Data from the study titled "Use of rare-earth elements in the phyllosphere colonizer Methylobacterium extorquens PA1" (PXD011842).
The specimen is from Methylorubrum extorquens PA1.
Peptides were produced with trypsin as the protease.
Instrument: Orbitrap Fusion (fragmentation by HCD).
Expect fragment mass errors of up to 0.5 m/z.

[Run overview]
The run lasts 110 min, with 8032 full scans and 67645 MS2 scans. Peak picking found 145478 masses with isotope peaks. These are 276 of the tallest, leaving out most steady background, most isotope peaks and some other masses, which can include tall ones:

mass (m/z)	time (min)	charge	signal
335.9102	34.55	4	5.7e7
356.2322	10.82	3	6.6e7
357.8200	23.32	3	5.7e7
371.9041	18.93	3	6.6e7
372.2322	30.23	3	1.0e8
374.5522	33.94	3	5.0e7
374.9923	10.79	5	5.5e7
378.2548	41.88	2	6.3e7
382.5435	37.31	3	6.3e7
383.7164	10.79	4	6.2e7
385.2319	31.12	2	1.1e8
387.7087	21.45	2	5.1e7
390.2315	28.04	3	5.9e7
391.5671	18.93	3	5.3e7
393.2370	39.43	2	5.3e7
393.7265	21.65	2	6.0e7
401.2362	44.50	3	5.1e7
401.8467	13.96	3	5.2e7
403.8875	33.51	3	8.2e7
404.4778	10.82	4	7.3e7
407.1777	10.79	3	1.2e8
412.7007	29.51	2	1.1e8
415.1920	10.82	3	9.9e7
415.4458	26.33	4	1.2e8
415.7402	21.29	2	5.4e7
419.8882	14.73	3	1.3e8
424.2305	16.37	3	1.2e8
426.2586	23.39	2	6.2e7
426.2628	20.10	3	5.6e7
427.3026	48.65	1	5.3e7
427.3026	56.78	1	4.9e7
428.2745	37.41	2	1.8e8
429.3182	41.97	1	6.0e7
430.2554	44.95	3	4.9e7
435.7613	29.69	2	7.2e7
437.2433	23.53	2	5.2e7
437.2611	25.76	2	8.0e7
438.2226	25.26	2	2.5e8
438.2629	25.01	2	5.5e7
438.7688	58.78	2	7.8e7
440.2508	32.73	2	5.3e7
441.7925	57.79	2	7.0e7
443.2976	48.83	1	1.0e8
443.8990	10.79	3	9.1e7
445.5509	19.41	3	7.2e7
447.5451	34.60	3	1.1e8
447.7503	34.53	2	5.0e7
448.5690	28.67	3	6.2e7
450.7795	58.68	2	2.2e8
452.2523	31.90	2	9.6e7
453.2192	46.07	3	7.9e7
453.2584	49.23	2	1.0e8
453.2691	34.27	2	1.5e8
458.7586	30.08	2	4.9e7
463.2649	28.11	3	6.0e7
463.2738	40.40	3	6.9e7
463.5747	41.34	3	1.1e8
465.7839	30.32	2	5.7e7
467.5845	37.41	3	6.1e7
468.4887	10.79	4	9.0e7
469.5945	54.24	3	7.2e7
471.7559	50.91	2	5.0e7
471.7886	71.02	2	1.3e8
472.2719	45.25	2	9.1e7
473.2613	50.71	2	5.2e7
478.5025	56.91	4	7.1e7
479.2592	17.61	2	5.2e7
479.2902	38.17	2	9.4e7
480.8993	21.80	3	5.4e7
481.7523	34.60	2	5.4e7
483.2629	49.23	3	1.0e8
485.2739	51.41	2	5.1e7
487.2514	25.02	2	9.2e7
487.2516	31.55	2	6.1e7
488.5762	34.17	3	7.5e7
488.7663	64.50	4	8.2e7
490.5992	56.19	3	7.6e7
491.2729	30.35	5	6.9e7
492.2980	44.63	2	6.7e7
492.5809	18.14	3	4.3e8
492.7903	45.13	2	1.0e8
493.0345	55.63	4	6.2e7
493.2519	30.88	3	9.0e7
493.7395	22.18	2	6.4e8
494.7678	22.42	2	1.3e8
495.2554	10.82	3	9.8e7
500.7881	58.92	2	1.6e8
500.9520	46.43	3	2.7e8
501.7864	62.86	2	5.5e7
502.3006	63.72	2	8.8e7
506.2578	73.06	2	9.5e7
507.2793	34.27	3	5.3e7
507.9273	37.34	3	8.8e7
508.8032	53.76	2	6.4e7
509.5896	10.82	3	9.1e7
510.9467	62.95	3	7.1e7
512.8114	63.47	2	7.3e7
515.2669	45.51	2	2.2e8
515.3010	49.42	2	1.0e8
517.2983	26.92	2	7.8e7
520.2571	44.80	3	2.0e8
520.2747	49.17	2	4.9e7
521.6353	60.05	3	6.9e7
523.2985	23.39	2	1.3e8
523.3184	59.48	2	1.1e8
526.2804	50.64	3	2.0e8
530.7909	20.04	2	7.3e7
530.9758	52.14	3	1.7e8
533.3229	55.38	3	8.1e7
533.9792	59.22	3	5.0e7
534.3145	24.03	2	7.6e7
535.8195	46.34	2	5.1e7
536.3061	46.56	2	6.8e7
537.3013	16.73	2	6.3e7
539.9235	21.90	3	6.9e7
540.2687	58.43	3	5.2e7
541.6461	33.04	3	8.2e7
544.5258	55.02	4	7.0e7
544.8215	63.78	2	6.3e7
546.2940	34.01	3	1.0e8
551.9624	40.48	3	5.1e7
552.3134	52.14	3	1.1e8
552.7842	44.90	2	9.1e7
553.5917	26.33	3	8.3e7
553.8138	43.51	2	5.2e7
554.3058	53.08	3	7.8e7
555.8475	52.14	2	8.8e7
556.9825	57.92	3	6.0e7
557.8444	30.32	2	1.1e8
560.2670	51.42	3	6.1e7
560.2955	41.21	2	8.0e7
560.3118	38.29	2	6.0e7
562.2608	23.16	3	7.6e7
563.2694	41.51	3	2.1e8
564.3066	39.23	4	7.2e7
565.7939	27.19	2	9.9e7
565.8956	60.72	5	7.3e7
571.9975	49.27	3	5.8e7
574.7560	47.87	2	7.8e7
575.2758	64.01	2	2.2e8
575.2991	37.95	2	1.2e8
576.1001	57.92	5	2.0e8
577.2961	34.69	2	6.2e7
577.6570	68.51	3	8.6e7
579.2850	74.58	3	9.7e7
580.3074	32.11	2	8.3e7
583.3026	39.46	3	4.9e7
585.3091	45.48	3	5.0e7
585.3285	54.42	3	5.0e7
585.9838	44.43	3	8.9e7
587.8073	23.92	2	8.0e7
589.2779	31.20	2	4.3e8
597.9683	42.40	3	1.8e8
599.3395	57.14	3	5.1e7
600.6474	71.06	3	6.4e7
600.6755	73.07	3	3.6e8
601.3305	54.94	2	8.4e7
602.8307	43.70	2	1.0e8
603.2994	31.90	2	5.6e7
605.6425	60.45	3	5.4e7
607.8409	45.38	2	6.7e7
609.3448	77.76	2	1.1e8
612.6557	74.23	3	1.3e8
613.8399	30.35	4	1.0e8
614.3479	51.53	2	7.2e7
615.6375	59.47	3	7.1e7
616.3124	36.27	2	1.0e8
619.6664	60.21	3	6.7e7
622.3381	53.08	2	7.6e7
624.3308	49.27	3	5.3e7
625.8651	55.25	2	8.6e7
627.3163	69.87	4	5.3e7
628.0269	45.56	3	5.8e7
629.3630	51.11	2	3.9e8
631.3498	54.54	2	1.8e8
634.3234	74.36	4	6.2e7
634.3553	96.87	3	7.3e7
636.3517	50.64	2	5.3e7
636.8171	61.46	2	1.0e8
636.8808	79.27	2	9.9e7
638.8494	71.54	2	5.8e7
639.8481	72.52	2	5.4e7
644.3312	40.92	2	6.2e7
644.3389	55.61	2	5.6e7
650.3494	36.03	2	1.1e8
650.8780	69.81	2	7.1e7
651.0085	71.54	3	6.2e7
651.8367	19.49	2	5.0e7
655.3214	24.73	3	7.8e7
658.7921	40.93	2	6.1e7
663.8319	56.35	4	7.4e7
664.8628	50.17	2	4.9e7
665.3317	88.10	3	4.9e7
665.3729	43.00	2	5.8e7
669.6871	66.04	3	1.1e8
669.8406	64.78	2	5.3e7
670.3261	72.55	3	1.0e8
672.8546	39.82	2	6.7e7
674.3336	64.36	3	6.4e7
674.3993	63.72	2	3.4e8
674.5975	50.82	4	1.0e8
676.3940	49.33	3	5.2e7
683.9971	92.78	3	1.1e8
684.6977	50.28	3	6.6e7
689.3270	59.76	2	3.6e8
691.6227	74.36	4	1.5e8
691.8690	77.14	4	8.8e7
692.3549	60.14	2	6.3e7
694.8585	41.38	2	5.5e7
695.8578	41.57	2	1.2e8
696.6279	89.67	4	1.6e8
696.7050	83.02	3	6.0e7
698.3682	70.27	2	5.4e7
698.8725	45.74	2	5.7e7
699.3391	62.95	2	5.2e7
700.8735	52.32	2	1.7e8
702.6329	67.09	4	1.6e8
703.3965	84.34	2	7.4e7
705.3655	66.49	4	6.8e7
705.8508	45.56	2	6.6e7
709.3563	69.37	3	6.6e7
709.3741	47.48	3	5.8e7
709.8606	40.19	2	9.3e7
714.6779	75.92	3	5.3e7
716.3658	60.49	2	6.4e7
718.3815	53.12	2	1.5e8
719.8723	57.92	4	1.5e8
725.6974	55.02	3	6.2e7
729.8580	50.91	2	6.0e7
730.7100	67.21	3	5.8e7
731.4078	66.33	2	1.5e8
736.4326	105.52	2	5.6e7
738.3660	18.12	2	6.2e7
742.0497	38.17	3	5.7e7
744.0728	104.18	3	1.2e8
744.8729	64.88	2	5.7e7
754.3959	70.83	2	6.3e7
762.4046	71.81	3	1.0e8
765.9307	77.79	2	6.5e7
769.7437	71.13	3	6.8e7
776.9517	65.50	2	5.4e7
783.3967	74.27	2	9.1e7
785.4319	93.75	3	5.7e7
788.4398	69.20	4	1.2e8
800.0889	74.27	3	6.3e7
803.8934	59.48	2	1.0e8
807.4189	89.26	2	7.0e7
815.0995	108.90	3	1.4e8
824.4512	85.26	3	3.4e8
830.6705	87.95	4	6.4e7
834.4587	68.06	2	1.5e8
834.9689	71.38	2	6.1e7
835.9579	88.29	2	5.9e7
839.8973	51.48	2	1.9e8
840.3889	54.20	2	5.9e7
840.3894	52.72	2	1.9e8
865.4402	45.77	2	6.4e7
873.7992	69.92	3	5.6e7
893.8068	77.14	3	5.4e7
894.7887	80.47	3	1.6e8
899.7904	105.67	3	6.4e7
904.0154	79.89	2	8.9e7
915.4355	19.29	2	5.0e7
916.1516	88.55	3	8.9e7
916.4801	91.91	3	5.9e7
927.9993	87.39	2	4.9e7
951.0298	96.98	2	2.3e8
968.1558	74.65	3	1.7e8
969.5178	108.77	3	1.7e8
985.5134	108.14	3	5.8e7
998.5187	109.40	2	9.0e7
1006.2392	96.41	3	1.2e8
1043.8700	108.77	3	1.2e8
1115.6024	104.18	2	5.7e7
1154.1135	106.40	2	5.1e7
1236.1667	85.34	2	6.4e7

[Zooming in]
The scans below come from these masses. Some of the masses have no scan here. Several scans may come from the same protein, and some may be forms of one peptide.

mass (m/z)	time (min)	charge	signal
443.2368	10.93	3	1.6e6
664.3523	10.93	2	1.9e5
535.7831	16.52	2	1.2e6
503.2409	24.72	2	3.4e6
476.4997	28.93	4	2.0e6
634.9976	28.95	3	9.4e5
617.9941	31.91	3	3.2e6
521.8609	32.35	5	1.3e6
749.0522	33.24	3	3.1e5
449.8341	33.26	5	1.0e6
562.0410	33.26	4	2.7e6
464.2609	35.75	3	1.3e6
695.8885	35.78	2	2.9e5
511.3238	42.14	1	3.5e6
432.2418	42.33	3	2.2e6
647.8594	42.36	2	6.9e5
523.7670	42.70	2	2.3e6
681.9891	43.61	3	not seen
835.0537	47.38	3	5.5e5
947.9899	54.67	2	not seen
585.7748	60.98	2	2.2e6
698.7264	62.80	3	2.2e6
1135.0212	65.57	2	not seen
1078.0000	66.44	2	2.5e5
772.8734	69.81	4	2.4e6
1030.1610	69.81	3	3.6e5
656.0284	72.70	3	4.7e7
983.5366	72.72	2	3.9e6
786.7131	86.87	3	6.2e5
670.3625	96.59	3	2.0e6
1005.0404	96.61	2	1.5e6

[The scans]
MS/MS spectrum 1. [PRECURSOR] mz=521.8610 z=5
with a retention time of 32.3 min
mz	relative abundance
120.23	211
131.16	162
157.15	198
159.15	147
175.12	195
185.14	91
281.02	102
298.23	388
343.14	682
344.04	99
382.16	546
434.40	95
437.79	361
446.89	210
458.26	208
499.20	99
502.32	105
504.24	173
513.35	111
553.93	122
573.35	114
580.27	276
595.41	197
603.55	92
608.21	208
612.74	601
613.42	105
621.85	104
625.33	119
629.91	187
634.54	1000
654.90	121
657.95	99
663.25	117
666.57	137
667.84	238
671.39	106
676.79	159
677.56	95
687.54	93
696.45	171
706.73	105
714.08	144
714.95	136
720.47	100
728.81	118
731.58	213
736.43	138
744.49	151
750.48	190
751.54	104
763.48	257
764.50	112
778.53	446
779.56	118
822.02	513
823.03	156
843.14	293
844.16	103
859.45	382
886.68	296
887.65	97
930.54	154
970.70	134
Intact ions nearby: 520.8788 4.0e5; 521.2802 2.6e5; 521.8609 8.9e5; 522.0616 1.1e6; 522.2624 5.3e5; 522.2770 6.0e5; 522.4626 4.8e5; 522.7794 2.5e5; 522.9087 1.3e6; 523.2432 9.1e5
Match: ASETGRPARVEPTFVDEPAHDPAR - confident, 99%
From: SPOR domain-containing protein (TK0001_2310, A0A2N9ANN9, Methylorubrum extorquens)
Peaks accounted for:
ion	m/z
y1+	175.12
y3+	343.14
y4+	458.26
y5+	595.41
y5++	298.23
y7+	763.48
y7++	382.16
y10++	553.93
y16+++	612.74
b2+	159.15
b10++	513.35
b13++	676.79
b14++	750.48
b18++	970.70
y1-H2O+	157.15
a2+	131.16
a7+ or b19+++	671.39
immonium F	120.23
y7+ 13C	764.50

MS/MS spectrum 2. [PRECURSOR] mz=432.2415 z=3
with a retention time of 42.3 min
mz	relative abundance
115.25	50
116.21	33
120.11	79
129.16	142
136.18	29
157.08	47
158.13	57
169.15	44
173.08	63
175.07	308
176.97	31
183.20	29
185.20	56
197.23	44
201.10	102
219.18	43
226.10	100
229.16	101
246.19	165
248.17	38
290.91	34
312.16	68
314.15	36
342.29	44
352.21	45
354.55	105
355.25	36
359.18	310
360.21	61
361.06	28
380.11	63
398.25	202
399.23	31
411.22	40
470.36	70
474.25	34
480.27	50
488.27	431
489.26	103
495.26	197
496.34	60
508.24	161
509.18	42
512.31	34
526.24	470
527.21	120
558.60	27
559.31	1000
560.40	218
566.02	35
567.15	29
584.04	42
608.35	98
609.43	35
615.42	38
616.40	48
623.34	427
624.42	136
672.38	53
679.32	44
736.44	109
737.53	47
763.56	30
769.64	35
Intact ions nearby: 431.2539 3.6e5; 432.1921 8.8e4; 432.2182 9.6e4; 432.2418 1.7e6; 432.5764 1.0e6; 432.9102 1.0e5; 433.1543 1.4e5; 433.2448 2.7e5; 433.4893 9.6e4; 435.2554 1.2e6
Match: GAPKGDPLAELAR - confident, 99%
From: SPOR domain-containing protein (TK0001_2310, A0A2N9ANN9, Methylorubrum extorquens)
Peaks accounted for:
ion	m/z
y1+	175.07
y2+	246.19
y3+	359.18
y4+	488.27
y5+	559.31
y6+	672.38
b2+	129.16
b3+	226.10
b5+	411.22
b6+	526.24
b7+	623.34
b7++	312.16
b8+	736.44
y1-H2O+	157.08
y1-NH3+	158.13
y2-NH3+	229.16
b6-H2O+	508.24
y3+ 13C	360.21
y4+ 13C	489.26
b6+ 13C	527.21
y5+ 13C	560.40
b7+ 13C	624.42
b8+ 13C	737.53

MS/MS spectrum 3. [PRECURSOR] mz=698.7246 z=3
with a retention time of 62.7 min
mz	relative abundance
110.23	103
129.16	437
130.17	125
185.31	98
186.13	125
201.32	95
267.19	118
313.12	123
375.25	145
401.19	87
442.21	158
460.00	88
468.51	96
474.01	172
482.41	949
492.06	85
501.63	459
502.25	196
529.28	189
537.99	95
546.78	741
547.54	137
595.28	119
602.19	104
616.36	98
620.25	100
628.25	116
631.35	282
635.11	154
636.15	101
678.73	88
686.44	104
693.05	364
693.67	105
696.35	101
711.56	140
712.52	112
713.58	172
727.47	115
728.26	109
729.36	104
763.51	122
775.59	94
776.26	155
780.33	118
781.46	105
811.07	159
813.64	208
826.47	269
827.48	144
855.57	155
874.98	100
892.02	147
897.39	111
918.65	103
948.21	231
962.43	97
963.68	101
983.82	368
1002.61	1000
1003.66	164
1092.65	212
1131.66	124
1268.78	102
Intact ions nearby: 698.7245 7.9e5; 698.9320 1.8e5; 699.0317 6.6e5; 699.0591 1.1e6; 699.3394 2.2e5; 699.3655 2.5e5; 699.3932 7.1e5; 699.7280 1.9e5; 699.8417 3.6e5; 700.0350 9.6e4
Match: KALSELAIHEPAAFAAVVEK - confident, 99%
From: Large ribosomal subunit protein bL20 (rplT, A9W371, Methylorubrum extorquens)
Peaks accounted for:
ion	m/z
y3+	375.25
y6+	616.36
y7+	763.51
y10+	1002.61
y10++	501.63
y11+	1131.66
y12+	1268.78
y12++	635.11
y18++	948.21
y19++	983.82
b5+	529.28
b7+	713.58
b8+	826.47
b9+	963.68
b9++	482.41
b10+	1092.65
b10++	546.78
b12++	631.35
b15++	775.59
b16++	811.07
y1-H2O+	129.16
b10-H2O++	537.99
precursor-H2O+++	693.05
immonium H	110.23
b8+ 13C	827.48
y10+ 13C	1003.66

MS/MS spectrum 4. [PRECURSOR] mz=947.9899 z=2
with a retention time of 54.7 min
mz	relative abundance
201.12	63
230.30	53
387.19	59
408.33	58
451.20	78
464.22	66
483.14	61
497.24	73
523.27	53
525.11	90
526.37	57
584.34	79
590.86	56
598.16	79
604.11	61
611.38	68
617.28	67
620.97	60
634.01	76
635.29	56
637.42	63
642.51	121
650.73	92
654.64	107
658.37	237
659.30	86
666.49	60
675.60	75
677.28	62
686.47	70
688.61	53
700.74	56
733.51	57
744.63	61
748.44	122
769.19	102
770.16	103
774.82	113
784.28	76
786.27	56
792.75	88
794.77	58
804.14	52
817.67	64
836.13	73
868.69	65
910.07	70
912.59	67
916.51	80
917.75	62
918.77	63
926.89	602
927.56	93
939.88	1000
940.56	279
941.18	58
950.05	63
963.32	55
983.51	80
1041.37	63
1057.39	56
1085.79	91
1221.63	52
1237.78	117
Match: unknown

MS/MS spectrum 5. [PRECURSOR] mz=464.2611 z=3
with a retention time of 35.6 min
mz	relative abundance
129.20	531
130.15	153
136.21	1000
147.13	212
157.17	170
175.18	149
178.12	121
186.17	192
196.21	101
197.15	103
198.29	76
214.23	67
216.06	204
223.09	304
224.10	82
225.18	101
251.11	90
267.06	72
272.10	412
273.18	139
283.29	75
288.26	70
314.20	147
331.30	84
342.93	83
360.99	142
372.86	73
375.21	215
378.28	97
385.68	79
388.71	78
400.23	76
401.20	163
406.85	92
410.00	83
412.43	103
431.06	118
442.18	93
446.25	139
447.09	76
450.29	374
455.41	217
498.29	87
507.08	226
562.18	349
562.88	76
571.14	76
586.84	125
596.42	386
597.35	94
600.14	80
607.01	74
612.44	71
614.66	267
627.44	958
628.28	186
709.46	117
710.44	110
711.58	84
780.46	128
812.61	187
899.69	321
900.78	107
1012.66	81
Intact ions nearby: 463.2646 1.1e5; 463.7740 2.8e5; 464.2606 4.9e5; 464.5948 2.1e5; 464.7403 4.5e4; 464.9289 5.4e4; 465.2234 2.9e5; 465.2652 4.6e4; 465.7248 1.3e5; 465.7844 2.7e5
Match: YSQLSGKPELIR - confident, 99%
From: SPOR domain-containing protein (TK0001_2310, A0A2N9ANN9, Methylorubrum extorquens)
Peaks accounted for:
ion	m/z
y1+	175.18
y2+	288.26
y3+	401.20
y5+	627.44
y5++	314.20
y6++	378.28
y7+	812.61
y7++	406.85
y8+	899.69
y8++	450.29
y9+	1012.66
y9++	507.08
y10++	571.14
y11++	614.66
b2+	251.11
y1-H2O+	157.17
a2+	223.09
immonium Y	136.21
y5+ 13C	628.28
y8+ 13C	900.78

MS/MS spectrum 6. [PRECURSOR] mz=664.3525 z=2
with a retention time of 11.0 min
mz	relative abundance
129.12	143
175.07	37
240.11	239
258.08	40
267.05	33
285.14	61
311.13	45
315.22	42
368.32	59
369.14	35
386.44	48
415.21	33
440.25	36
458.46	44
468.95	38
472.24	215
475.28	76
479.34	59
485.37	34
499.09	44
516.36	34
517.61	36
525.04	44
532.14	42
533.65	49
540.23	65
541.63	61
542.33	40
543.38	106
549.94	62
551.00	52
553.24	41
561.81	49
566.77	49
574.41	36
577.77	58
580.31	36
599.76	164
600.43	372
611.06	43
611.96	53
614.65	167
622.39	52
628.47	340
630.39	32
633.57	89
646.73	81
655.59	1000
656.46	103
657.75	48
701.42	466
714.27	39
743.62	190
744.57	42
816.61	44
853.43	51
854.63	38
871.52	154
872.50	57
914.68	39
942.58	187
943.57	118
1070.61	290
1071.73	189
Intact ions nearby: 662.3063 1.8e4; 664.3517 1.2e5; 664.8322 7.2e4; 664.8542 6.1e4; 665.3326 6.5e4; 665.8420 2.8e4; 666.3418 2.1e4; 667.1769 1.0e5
Match: EKGAAQEAAPVTR - confident, 99%
From: SPOR domain-containing protein (TK0001_2310, A0A2N9ANN9, Methylorubrum extorquens)
Peaks accounted for:
ion	m/z
y1+	175.07
y5+	543.38
y7+	743.62
y8+	871.52
y9+	942.58
y11+	1070.61
y12++	599.76
b3+	315.22
b7+	714.27
y8-H2O+	853.43
b2-H2O+	240.11
b4-H2O+	368.32
b5-NH3+	440.25
y4+ or y9++	472.24
precursor-H2O++	655.59
y7+ 13C	744.57
y8+ 13C	872.50
y9+ 13C	943.57
y11+ 13C	1071.73

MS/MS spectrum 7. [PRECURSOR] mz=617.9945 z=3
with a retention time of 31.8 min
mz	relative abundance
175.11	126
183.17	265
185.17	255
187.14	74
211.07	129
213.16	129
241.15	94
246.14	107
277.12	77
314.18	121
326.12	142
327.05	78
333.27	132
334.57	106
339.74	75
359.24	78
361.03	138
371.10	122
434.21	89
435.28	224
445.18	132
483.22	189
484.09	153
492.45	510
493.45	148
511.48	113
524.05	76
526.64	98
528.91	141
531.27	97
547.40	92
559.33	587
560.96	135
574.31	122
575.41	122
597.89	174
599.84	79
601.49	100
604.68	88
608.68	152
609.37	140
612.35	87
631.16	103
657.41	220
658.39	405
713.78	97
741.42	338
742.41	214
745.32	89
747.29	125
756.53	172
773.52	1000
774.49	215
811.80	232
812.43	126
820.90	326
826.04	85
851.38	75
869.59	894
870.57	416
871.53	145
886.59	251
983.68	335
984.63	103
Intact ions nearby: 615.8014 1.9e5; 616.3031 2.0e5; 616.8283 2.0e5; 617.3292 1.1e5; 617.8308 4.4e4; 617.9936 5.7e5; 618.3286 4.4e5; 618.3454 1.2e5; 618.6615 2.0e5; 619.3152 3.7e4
Match: IVNREEQPLDVNQAAR - confident, 99%
From: SPOR domain-containing protein (TK0001_2310, A0A2N9ANN9, Methylorubrum extorquens)
Peaks accounted for:
ion	m/z
y1+	175.11
y2+	246.14
y4+	445.18
y5+	559.33
y6+	658.39
y7+	773.52
y8+	886.59
y9+	983.68
y9++	492.45
y14++	820.90
b2+	213.16
b6+	741.42
b7+	869.59
b10++	597.89
b7-H2O+	851.38
a2+	185.17
y7+ 13C	774.49
b7+ 13C	870.57
y9+ 13C	984.63

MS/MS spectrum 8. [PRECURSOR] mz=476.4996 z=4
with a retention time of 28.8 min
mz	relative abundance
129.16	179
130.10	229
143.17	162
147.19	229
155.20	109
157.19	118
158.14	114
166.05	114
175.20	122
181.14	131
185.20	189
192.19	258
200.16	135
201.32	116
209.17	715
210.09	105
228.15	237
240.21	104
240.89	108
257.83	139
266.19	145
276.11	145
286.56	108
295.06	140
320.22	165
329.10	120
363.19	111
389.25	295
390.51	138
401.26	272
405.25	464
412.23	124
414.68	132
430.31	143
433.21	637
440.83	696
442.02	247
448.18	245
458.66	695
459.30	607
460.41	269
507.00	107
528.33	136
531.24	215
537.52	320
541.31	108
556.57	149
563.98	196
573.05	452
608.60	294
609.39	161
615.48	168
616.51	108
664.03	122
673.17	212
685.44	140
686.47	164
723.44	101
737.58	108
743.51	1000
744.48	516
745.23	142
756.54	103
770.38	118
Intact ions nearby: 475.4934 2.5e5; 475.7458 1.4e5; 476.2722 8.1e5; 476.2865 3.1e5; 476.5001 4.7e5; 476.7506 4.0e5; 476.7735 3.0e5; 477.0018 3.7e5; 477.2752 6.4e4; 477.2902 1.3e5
Match: VQTTEEAAERSGLAALEK - confident, 99%
From: DUF1508 domain-containing protein (BK022_15025, A0A1S1P5Y1, Methylorubrum extorquens)
Peaks accounted for:
ion	m/z
y1+	147.19
y2+	276.11
y3+	389.25
y5+	531.24
y10++	537.52
y11++	573.05
y12++	608.60
y13++	673.17
y14++	737.58
b2+	228.15
b3+	329.10
b4+	430.31
y1-H2O+	129.16
b4-H2O+	412.23
b5-H2O+	541.31
a2+	200.16

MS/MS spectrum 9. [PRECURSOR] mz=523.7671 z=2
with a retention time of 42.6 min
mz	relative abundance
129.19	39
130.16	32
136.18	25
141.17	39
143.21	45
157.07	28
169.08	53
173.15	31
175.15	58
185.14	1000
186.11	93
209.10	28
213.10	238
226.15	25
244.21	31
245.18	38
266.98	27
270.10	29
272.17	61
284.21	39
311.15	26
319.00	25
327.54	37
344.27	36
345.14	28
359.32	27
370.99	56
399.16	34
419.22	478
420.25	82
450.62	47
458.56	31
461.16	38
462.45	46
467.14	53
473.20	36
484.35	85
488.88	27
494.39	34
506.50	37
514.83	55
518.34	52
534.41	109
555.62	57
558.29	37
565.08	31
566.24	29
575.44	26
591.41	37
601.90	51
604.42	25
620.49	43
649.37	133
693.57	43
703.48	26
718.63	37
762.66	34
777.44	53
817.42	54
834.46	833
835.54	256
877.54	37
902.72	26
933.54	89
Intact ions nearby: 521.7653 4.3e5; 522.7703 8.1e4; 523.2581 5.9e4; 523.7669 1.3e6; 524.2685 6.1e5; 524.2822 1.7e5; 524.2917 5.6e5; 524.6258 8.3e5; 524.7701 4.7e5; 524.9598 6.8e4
Match: IVGQDDPFR - confident, 99%
From: SPOR domain-containing protein (TK0001_2310, A0A2N9ANN9, Methylorubrum extorquens)
Peaks accounted for:
ion	m/z
y1+	175.15
y3+	419.22
y4+	534.41
y5+	649.37
y6+	777.44
y7+	834.46
y8+	933.54
b2+	213.10
y7-NH3+	817.42
a2+	185.14
y3+ 13C	420.25
y7+ 13C	835.54

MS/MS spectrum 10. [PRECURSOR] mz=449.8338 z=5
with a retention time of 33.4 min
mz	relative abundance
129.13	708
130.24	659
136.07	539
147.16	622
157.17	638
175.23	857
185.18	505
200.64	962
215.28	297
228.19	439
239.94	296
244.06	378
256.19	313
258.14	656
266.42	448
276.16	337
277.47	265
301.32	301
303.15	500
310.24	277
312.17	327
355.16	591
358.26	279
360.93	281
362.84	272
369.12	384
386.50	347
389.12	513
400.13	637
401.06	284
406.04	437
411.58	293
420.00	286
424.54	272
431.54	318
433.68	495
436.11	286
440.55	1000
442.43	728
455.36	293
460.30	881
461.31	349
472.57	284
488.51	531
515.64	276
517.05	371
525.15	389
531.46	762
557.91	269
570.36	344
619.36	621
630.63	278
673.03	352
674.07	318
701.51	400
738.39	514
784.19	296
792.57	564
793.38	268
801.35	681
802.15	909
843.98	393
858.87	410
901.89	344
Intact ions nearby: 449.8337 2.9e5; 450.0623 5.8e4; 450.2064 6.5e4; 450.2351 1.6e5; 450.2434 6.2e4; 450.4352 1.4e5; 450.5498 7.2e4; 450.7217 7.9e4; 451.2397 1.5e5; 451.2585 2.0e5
Against scan 8, the neutral mass is about 342.16 Da heavier. Recurring here: that scan's y1+, y2+, y3+, y5+ and y13++. Shifted by that mass: that scan's b2+ to 570.36 (b5+ here).
Match: ADRVQTTEEAAERSGLAALEK - confident, 99%
From: DUF1508 domain-containing protein (BK022_15025, A0A1S1P5Y1, Methylorubrum extorquens)
Peaks accounted for:
ion	m/z
y1+	147.16
y2+	276.16
y3+	389.12
y4+	460.30
y5+	531.46
y7+	701.51
y13++	673.03
b4+	442.43
b5+	570.36
b15++	801.35
y1-H2O+	129.13
b9++ or b14+++	515.64
y4+ 13C	461.31

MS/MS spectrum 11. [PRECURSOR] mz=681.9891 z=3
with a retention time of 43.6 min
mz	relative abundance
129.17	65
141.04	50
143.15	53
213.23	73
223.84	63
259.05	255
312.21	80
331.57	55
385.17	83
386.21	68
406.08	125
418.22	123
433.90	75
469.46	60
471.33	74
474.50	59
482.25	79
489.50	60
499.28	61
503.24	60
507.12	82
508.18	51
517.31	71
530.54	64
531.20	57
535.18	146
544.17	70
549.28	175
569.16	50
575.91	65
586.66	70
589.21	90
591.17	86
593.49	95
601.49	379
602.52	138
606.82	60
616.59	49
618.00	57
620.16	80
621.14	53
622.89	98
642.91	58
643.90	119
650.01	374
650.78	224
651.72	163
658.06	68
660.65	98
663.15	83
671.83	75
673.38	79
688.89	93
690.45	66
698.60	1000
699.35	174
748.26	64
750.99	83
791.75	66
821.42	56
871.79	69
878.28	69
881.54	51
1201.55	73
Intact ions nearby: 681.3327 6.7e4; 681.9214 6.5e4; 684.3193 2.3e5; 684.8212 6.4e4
Match: not identified

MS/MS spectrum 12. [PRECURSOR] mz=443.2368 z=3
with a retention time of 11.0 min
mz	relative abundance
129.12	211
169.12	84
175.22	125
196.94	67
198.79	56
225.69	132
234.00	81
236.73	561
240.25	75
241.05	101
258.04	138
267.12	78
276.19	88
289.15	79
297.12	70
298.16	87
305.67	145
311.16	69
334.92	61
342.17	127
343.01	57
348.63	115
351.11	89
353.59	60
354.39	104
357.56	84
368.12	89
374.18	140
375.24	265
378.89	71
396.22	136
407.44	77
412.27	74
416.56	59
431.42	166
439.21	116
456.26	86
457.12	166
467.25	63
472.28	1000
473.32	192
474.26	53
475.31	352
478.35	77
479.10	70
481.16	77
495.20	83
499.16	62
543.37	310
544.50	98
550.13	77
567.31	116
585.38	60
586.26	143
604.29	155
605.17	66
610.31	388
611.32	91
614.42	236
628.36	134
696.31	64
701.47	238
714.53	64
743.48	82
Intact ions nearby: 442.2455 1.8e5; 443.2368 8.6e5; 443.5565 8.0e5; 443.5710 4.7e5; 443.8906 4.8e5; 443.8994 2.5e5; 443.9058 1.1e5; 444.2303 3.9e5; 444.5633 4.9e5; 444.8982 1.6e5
The same neutral mass as scan 6, in a different charge state and at about the same time. Recurring here: scan 6's b7+, y1+, y5+ and y7+.
Match: EKGAAQEAAPVTR - confident, 99%
From: SPOR domain-containing protein (TK0001_2310, A0A2N9ANN9, Methylorubrum extorquens)
Peaks accounted for:
ion	m/z
y1+	175.22
y2+	276.19
y3+	375.24
y4+	472.28
y4++	236.73
y5+	543.37
y6+	614.42
y7+	743.48
b5+	457.12
b6+	585.38
b7+	714.53
b2-NH3+	241.05
b3-H2O+	297.12
b3-NH3+	298.16
b4-H2O+	368.12
b5-H2O+	439.21
b6-H2O+	567.31
b7-H2O+	696.31
b2+ or y2-H2O+	258.04
y4+ 13C	473.32
y5+ 13C	544.50

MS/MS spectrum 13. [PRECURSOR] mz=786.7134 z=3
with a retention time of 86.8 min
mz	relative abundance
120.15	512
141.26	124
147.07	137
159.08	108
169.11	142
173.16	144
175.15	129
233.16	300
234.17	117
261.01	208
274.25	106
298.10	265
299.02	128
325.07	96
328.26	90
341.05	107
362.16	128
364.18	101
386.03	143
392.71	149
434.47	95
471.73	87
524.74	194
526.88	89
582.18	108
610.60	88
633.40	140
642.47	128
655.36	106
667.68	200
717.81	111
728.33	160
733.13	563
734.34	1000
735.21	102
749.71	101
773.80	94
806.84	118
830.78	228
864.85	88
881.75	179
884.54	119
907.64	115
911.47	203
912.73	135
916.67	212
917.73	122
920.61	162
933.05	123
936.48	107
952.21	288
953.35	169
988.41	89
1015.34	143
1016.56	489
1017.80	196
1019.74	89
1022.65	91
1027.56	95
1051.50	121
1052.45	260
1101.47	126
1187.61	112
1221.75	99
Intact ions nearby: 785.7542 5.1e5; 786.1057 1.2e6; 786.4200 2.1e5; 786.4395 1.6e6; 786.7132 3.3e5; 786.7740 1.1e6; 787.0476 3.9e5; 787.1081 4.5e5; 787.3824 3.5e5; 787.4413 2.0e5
Match: none found

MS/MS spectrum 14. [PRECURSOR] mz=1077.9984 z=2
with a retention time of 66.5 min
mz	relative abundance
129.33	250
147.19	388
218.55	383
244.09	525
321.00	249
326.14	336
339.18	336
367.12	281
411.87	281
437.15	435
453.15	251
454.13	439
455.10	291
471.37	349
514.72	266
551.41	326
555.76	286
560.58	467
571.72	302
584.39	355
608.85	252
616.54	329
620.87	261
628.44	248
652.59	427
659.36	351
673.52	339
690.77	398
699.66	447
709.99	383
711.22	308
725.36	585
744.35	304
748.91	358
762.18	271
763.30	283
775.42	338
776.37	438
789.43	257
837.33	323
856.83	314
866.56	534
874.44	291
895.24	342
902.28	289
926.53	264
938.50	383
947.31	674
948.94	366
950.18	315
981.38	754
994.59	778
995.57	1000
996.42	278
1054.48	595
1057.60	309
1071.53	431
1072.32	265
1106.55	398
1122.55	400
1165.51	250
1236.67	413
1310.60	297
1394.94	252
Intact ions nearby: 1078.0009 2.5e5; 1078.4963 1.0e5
Match: NEASSLC[Carbamidomethyl]SALQGAGGQC[Carbamidomethyl]FVAK - fairly confident, 90%
From: SPOR domain-containing protein (TK0001_2310, A0A2N9ANN9, Methylorubrum extorquens)
Peaks accounted for:
ion	m/z
y1+	147.19
y8+	866.56
y10+	994.59
y11+	1122.55
b2+	244.09
b7+	762.18
y1-H2O+	129.33
b6-H2O+	584.39
b7-H2O+	744.35
b9-H2O+	902.28

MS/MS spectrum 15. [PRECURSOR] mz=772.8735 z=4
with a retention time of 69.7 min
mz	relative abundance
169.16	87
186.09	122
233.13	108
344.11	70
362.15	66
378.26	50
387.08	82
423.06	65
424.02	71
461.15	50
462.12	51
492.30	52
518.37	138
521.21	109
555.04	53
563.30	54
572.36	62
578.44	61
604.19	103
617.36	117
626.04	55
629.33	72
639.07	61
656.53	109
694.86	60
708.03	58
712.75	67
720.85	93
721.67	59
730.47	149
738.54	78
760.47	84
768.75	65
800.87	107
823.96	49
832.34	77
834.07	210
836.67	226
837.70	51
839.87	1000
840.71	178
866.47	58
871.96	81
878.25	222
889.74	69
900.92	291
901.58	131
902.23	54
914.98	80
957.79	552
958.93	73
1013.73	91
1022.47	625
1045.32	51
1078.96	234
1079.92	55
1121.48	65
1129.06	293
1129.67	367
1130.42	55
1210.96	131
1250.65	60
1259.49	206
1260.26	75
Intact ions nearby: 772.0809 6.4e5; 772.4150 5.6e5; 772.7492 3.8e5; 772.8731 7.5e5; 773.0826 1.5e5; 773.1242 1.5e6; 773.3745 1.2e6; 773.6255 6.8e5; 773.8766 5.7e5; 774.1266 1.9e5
Match: ANNSANPYTLEIEAC[Carbamidomethyl]ERPAGHFTWAIR - confident, 99%
From: DUF1508 domain-containing protein (BK022_15025, A0A1S1P5Y1, Methylorubrum extorquens)
Peaks accounted for:
ion	m/z
y10++	578.44
y11++	656.53
y12++	720.85
y13++	800.87
y14++	836.67
y15++	900.92
y16++	957.79
y17++	1022.47
y18++	1078.96
y19++	1129.06
y20++	1210.96
y21++	1259.49
y21+++	839.87
b2+	186.09
b4+	387.08
b6+	572.36
b8+	832.34
y5-NH3+	629.33
b2-NH3+	169.16

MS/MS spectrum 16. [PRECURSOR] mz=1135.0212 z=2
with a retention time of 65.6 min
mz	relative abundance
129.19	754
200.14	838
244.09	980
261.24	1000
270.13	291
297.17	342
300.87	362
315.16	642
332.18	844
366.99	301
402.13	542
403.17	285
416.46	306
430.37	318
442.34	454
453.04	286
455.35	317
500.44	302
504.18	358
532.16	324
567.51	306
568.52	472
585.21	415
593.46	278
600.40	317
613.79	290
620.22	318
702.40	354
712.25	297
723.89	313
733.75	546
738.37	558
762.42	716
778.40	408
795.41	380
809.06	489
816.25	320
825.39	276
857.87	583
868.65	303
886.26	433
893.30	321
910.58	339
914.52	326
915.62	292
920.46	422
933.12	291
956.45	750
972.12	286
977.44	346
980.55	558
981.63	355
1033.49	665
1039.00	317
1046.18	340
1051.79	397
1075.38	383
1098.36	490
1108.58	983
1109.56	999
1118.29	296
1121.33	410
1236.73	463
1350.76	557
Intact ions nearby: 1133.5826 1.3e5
Compared with scan 14, the neutral mass is about 114.05 Da heavier. The peaks in common include scan 14's b2+ and b7+. Shifted by that mass: that scan's y1+ to 261.24 (y2+ here), y8+ to 980.55 (y9+ here), y10+ to 1108.58 (y11+ here), y11+ to 1236.73 (y12+ here).
Match: NEASSLC[Carbamidomethyl]SALQGAGGQC[Carbamidomethyl]FVAKN - confident, 98%
From: SPOR domain-containing protein (TK0001_2310, A0A2N9ANN9, Methylorubrum extorquens)
Peaks accounted for:
ion	m/z
y2+	261.24
y3+	332.18
y6+	738.37
y9+	980.55
y11+	1108.58
y12+	1236.73
b2+	244.09
b3+	315.16
b4+	402.13
b7+	762.42
b9+	920.46
b10+	1033.49
y16-H2O++	825.39
b3-H2O+	297.17
y9+ 13C	981.63

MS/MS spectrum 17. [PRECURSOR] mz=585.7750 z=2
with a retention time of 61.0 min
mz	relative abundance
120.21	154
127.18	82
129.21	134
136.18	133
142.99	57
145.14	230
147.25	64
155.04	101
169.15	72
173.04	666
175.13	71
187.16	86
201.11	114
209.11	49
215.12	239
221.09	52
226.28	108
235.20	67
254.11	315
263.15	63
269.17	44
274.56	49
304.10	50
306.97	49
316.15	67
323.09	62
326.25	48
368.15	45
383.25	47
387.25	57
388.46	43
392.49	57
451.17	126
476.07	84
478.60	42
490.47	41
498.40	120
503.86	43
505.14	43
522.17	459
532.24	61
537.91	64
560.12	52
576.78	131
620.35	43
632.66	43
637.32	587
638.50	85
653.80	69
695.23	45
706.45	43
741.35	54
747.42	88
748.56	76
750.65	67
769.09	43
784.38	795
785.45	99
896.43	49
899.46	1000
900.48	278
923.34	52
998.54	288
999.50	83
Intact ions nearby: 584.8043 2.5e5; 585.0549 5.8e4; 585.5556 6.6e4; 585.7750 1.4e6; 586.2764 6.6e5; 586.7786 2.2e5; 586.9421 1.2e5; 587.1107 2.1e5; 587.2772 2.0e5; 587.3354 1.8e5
Match: ATVDFDAFER - confident, 99%
From: SPOR domain-containing protein (TK0001_2310, A0A2N9ANN9, Methylorubrum extorquens)
Peaks accounted for:
ion	m/z
y1+	175.13
y2+	304.10
y3+	451.17
y4+	522.17
y5+	637.32
y6+	784.38
y7+	899.46
y8+	998.54
b2+	173.04
b4+	387.25
y5-NH3+	620.35
b2-H2O+	155.04
b3-H2O+	254.11
a2+	145.14
precursor-H2O++	576.78
immonium F	120.21
y5+ 13C	638.50
y6+ 13C	785.45
y7+ 13C	900.48
y8+ 13C	999.50

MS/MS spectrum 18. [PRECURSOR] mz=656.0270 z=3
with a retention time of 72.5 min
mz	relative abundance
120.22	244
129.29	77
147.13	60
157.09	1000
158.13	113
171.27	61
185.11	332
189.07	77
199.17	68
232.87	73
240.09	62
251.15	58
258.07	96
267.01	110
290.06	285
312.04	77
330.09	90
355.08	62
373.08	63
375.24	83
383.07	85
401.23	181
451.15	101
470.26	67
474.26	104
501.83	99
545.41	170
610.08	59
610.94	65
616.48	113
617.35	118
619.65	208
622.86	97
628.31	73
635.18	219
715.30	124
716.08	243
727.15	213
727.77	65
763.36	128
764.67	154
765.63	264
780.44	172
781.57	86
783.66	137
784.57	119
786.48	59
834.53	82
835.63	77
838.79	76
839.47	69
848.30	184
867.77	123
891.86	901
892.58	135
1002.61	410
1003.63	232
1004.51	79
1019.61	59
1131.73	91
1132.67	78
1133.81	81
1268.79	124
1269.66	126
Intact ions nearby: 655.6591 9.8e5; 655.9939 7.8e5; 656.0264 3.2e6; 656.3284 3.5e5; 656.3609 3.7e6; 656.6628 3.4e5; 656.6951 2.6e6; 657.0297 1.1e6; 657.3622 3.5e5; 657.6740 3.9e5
Relative to scan 3, this peptide measures about 128.09 Da lighter. Shared peaks include that scan's y3+, y6+, y7+, y10+, y10++, y11+, y12+ and y12++. Moved by the same mass: that scan's b5+ to 401.23 (b4+ here).
Match: ALSELAIHEPAAFAAVVEK - confident, 99%
From: Large ribosomal subunit protein bL20 (rplT, A9W371, Methylorubrum extorquens)
Peaks accounted for:
ion	m/z
y1+	147.13
y3+	375.24
y4+	474.26
y5+	545.41
y6+	616.48
y7+	763.36
y8+	834.53
y10+	1002.61
y10++	501.83
y11+	1131.73
y12+	1268.79
y12++	635.18
y14++	727.15
y15++	783.66
y16++	848.30
y17++	891.86
b2+	185.11
b4+	401.23
b11+	1132.67
a2+	157.09
immonium F	120.22
y10+ 13C	1003.63

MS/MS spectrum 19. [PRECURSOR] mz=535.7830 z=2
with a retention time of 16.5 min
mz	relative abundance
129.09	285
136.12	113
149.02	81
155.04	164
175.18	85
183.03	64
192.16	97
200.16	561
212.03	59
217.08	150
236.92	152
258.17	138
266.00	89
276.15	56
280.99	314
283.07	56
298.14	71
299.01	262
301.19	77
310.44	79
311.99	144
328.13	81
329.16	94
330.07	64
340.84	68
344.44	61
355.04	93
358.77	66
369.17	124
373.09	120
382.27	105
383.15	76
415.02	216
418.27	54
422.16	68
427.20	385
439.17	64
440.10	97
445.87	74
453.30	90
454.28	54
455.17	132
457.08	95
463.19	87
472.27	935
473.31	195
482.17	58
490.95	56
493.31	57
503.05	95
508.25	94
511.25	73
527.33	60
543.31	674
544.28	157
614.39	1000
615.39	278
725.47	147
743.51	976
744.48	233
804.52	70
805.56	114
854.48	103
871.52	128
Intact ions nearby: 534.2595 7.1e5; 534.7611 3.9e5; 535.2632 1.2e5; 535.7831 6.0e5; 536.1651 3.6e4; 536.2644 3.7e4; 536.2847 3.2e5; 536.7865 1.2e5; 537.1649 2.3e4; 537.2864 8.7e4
Compared with scan 12, the neutral mass is about 257.14 Da lighter. Recurring here: scan 12's y1+, y2+, y4+, y5+, y6+ and y7+. Moved by the same mass: scan 12's b5+ to 200.16 (b3+ here), b6+ to 328.13 (b4+ here), b7+ to 457.08 (b5+ here).
Match: GAAQEAAPVTR - confident, 99%
From: SPOR domain-containing protein (TK0001_2310, A0A2N9ANN9, Methylorubrum extorquens)
Peaks accounted for:
ion	m/z
y1+	175.18
y2+	276.15
y4+	472.27
y5+	543.31
y6+	614.39
y7+	743.51
y8+	871.52
b2+	129.09
b3+	200.16
b4+	328.13
b5+	457.08
y2-H2O+	258.17
y8-NH3+	854.48
b5-H2O+	439.17
b6-NH3+	511.25
y4+ 13C	473.31
y5+ 13C	544.28
y6+ 13C	615.39
y7+ 13C	744.48

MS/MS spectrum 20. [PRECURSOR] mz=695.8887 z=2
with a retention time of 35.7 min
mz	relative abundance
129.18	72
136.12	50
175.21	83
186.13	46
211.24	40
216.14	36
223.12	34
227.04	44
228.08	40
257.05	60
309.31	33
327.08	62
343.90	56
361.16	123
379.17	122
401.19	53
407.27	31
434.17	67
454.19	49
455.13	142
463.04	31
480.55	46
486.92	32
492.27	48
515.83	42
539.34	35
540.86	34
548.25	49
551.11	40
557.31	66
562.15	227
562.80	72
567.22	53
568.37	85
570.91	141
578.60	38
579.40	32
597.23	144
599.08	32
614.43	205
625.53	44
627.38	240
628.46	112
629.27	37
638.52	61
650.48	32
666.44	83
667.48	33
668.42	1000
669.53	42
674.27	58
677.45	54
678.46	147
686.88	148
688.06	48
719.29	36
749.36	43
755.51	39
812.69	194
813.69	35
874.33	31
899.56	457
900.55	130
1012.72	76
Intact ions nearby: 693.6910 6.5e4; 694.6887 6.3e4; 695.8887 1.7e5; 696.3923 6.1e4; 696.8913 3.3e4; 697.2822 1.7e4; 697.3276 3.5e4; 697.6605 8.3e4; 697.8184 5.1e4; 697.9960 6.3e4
The same neutral mass as scan 5, at another charge and at about the same time. Shared peaks include that scan's y1+, y3+, y5+, y7+, y8+, y9+, y10++ and y11++.
Match: YSQLSGKPELIR - confident, 99%
From: SPOR domain-containing protein (TK0001_2310, A0A2N9ANN9, Methylorubrum extorquens)
Peaks accounted for:
ion	m/z
y1+	175.21
y3+	401.19
y5+	627.38
y6+	755.51
y7+	812.69
y8+	899.56
y9+	1012.72
y10++	570.91
y11++	614.43
b3+	379.17
b4+	492.27
b3-H2O+	361.16
a2+	223.12
b5-NH3+ or y10-H2O++	562.15
precursor-H2O++	686.88
y5+ 13C	628.46
y7+ 13C	813.69
y8+ 13C	900.55

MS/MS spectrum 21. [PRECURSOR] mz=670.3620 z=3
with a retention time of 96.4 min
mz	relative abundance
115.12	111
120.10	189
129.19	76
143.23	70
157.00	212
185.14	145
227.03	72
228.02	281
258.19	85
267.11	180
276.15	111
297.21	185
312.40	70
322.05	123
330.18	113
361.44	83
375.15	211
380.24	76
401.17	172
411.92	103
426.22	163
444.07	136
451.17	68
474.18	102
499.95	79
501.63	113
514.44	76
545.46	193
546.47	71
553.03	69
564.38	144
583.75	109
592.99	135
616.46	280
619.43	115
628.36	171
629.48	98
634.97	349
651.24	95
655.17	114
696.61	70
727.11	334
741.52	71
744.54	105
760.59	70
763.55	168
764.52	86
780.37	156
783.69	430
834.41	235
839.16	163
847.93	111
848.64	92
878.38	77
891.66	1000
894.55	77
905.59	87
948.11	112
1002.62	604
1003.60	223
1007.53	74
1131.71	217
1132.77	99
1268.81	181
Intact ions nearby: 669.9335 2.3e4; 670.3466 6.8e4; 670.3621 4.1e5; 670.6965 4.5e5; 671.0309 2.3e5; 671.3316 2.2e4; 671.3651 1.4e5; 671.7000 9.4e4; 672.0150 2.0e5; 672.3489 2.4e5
Relative to scan 18, this peptide measures about 43.00 Da heavier. Recurring here: scan 18's y10+, y11+, y12+, y12++, y14++, y15++, y16++ and y17++. Shifted by that mass: scan 18's b2+ to 228.02.
Match: [Carbamyl]-ALSELAIHEPAAFAAVVEK - fairly confident, 85%; or something unlisted - doubtful, 15%
From: Large ribosomal subunit protein bL20 (rplT, A9W371, Methylorubrum extorquens)
Peaks accounted for:
ion	m/z
y2+	276.15
y3+	375.15
y4+	474.18
y5+	545.46
y6+	616.46
y7+	763.55
y8+	834.41
y9+	905.59
y10+	1002.62
y11+	1131.71
y12+	1268.81
y12++	634.97
y14++	727.11
y15++	783.69
y16++	847.93
y17++	891.66
y18++	948.11
b1+	115.12
b2+	228.02
b6+	628.36
b7+	741.52
b8+	878.38
b9+	1007.53
b10++	553.03
y1-H2O+	129.19
y2-H2O+	258.19
y16-H2O++	839.16
b3-H2O+	297.21
b4-H2O+	426.22
immonium F	120.10
y5+ 13C	546.47
y7+ 13C	764.52
y10+ 13C	1003.60
y11+ 13C	1132.77

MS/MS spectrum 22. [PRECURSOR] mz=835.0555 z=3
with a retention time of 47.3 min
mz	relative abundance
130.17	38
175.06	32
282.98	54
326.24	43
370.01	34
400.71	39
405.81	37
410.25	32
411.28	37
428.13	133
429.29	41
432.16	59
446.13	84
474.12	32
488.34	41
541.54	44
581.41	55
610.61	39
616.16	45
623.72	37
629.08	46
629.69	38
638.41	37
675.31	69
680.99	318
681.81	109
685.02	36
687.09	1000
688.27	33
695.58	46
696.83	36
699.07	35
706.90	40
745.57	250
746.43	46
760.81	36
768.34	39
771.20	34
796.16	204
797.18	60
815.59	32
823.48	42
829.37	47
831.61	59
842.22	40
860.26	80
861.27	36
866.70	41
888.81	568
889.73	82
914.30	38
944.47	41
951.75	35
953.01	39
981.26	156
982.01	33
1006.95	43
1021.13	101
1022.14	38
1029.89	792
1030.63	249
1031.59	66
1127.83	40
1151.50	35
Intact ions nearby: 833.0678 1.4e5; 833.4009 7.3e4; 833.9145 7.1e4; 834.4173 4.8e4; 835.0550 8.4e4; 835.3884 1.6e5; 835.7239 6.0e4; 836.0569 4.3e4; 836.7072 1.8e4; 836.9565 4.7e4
Match: SDGGEPGQGGATPGGTLSDTFGEPRR - fairly confident, 90%
From: SPOR domain-containing protein (TK0001_2310, A0A2N9ANN9, Methylorubrum extorquens)
Peaks accounted for:
ion	m/z
y13++	696.83
y14++	745.57
y15++	796.16
y16++	831.61
y17++	860.26
y18++	888.81
y20++	981.26
y21++	1029.89
y21+++	687.09
b5+	446.13
b10+	842.22
y3-H2O+	410.25
y3-NH3+	411.28
y21-H2O+++	680.99
y3+ or b5-H2O+	428.13

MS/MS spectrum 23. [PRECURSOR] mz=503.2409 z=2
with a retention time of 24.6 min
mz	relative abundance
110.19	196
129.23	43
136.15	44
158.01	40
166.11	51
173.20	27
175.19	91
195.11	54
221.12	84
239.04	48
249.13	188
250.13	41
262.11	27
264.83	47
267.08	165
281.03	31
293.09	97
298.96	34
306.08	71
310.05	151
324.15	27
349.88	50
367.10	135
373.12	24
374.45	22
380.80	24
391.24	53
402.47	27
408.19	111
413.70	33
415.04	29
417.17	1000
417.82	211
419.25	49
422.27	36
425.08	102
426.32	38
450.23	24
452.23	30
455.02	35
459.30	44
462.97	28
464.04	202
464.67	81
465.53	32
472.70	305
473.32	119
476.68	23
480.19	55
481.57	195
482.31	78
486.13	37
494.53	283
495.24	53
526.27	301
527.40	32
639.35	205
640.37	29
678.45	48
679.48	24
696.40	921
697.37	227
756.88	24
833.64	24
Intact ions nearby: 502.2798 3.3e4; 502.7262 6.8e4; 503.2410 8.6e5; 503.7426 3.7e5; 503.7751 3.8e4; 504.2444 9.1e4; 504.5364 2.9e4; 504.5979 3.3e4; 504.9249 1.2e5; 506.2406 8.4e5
Match: [Carbamyl]-EHGLTYSR - fairly confident, 90%
From: Large ribosomal subunit protein bL20 (rplT, A9W371, Methylorubrum extorquens)
Peaks accounted for:
ion	m/z
y1+	175.19
y2+	262.11
y3+	425.08
y4+	526.27
y5+	639.35
y6+	696.40
y7++	417.17
b2+	310.05
b3+	367.10
b4+	480.19
b2-NH3+	293.09
a4+	452.23
y3-NH3+ or y7-H2O++	408.19
precursor-H2O++	494.53
immonium H	110.19
immonium Y	136.15
y4+ 13C	527.40
y5+ 13C	640.37
y6+ 13C	697.37

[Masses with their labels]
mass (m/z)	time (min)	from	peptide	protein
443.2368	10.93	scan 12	EKGAAQEAAPVTR	SPOR domain-containing protein (A0A2N9ANN9)
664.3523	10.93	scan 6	EKGAAQEAAPVTR	SPOR domain-containing protein (A0A2N9ANN9)
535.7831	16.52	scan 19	GAAQEAAPVTR	SPOR domain-containing protein (A0A2N9ANN9)
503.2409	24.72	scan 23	[Carbamyl]-EHGLTYSR	rplT
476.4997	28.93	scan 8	VQTTEEAAERSGLAALEK	DUF1508 domain-containing protein (A0A1S1P5Y1)
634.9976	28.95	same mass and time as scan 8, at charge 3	VQTTEEAAERSGLAALEK	DUF1508 domain-containing protein (A0A1S1P5Y1)
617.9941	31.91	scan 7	IVNREEQPLDVNQAAR	SPOR domain-containing protein (A0A2N9ANN9)
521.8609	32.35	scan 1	ASETGRPARVEPTFVDEPAHDPAR	SPOR domain-containing protein (A0A2N9ANN9)
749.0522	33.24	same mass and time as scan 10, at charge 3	ADRVQTTEEAAERSGLAALEK	DUF1508 domain-containing protein (A0A1S1P5Y1)
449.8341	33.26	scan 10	ADRVQTTEEAAERSGLAALEK	DUF1508 domain-containing protein (A0A1S1P5Y1)
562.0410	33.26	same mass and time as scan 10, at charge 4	ADRVQTTEEAAERSGLAALEK	DUF1508 domain-containing protein (A0A1S1P5Y1)
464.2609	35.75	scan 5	YSQLSGKPELIR	SPOR domain-containing protein (A0A2N9ANN9)
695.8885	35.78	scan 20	YSQLSGKPELIR	SPOR domain-containing protein (A0A2N9ANN9)
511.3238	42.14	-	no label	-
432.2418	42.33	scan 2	GAPKGDPLAELAR	SPOR domain-containing protein (A0A2N9ANN9)
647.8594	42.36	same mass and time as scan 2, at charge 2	GAPKGDPLAELAR	SPOR domain-containing protein (A0A2N9ANN9)
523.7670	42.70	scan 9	IVGQDDPFR	SPOR domain-containing protein (A0A2N9ANN9)
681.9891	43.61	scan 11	no label	-
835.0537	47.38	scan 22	SDGGEPGQGGATPGGTLSDTFGEPRR	SPOR domain-containing protein (A0A2N9ANN9)
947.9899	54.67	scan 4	no label	-
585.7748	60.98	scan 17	ATVDFDAFER	SPOR domain-containing protein (A0A2N9ANN9)
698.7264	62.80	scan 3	KALSELAIHEPAAFAAVVEK	rplT
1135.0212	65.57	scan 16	NEASSLC[Carbamidomethyl]SALQGAGGQC[Carbamidomethyl]FVAKN	SPOR domain-containing protein (A0A2N9ANN9)
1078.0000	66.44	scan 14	NEASSLC[Carbamidomethyl]SALQGAGGQC[Carbamidomethyl]FVAK	SPOR domain-containing protein (A0A2N9ANN9)
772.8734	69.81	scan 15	ANNSANPYTLEIEAC[Carbamidomethyl]ERPAGHFTWAIR	DUF1508 domain-containing protein (A0A1S1P5Y1)
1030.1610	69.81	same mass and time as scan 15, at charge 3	ANNSANPYTLEIEAC[Carbamidomethyl]ERPAGHFTWAIR	DUF1508 domain-containing protein (A0A1S1P5Y1)
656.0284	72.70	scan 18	ALSELAIHEPAAFAAVVEK	rplT
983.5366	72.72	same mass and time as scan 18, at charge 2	ALSELAIHEPAAFAAVVEK	rplT
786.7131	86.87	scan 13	no label	-
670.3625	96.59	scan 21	[Carbamyl]-ALSELAIHEPAAFAAVVEK	rplT
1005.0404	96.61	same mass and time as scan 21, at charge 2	[Carbamyl]-ALSELAIHEPAAFAAVVEK	rplT

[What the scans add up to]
- Scans 1, 2, 5, 6, 7, 9, 12, 14, 16, 17, 19, 20 and 22: 11 peptides of SPOR domain-containing protein (TK0001_2310, A0A2N9ANN9, Methylorubrum extorquens). These scans cover residues 8-17, 38-59, 66-102, 235-250, 256-281, 420-431 and 451-472 of its 472 residues.
- Scans 3, 18, 21 and 23: 3 peptides of Large ribosomal subunit protein bL20 (rplT, A9W371, Methylorubrum extorquens). These scans cover residues 71-78 and 93-112 of its 121 residues.
- Scans 8, 10 and 15: 3 peptides of DUF1508 domain-containing protein (BK022_15025, A0A1S1P5Y1, Methylorubrum extorquens). These scans cover residues 2-28 and 37-57 of its 64 residues.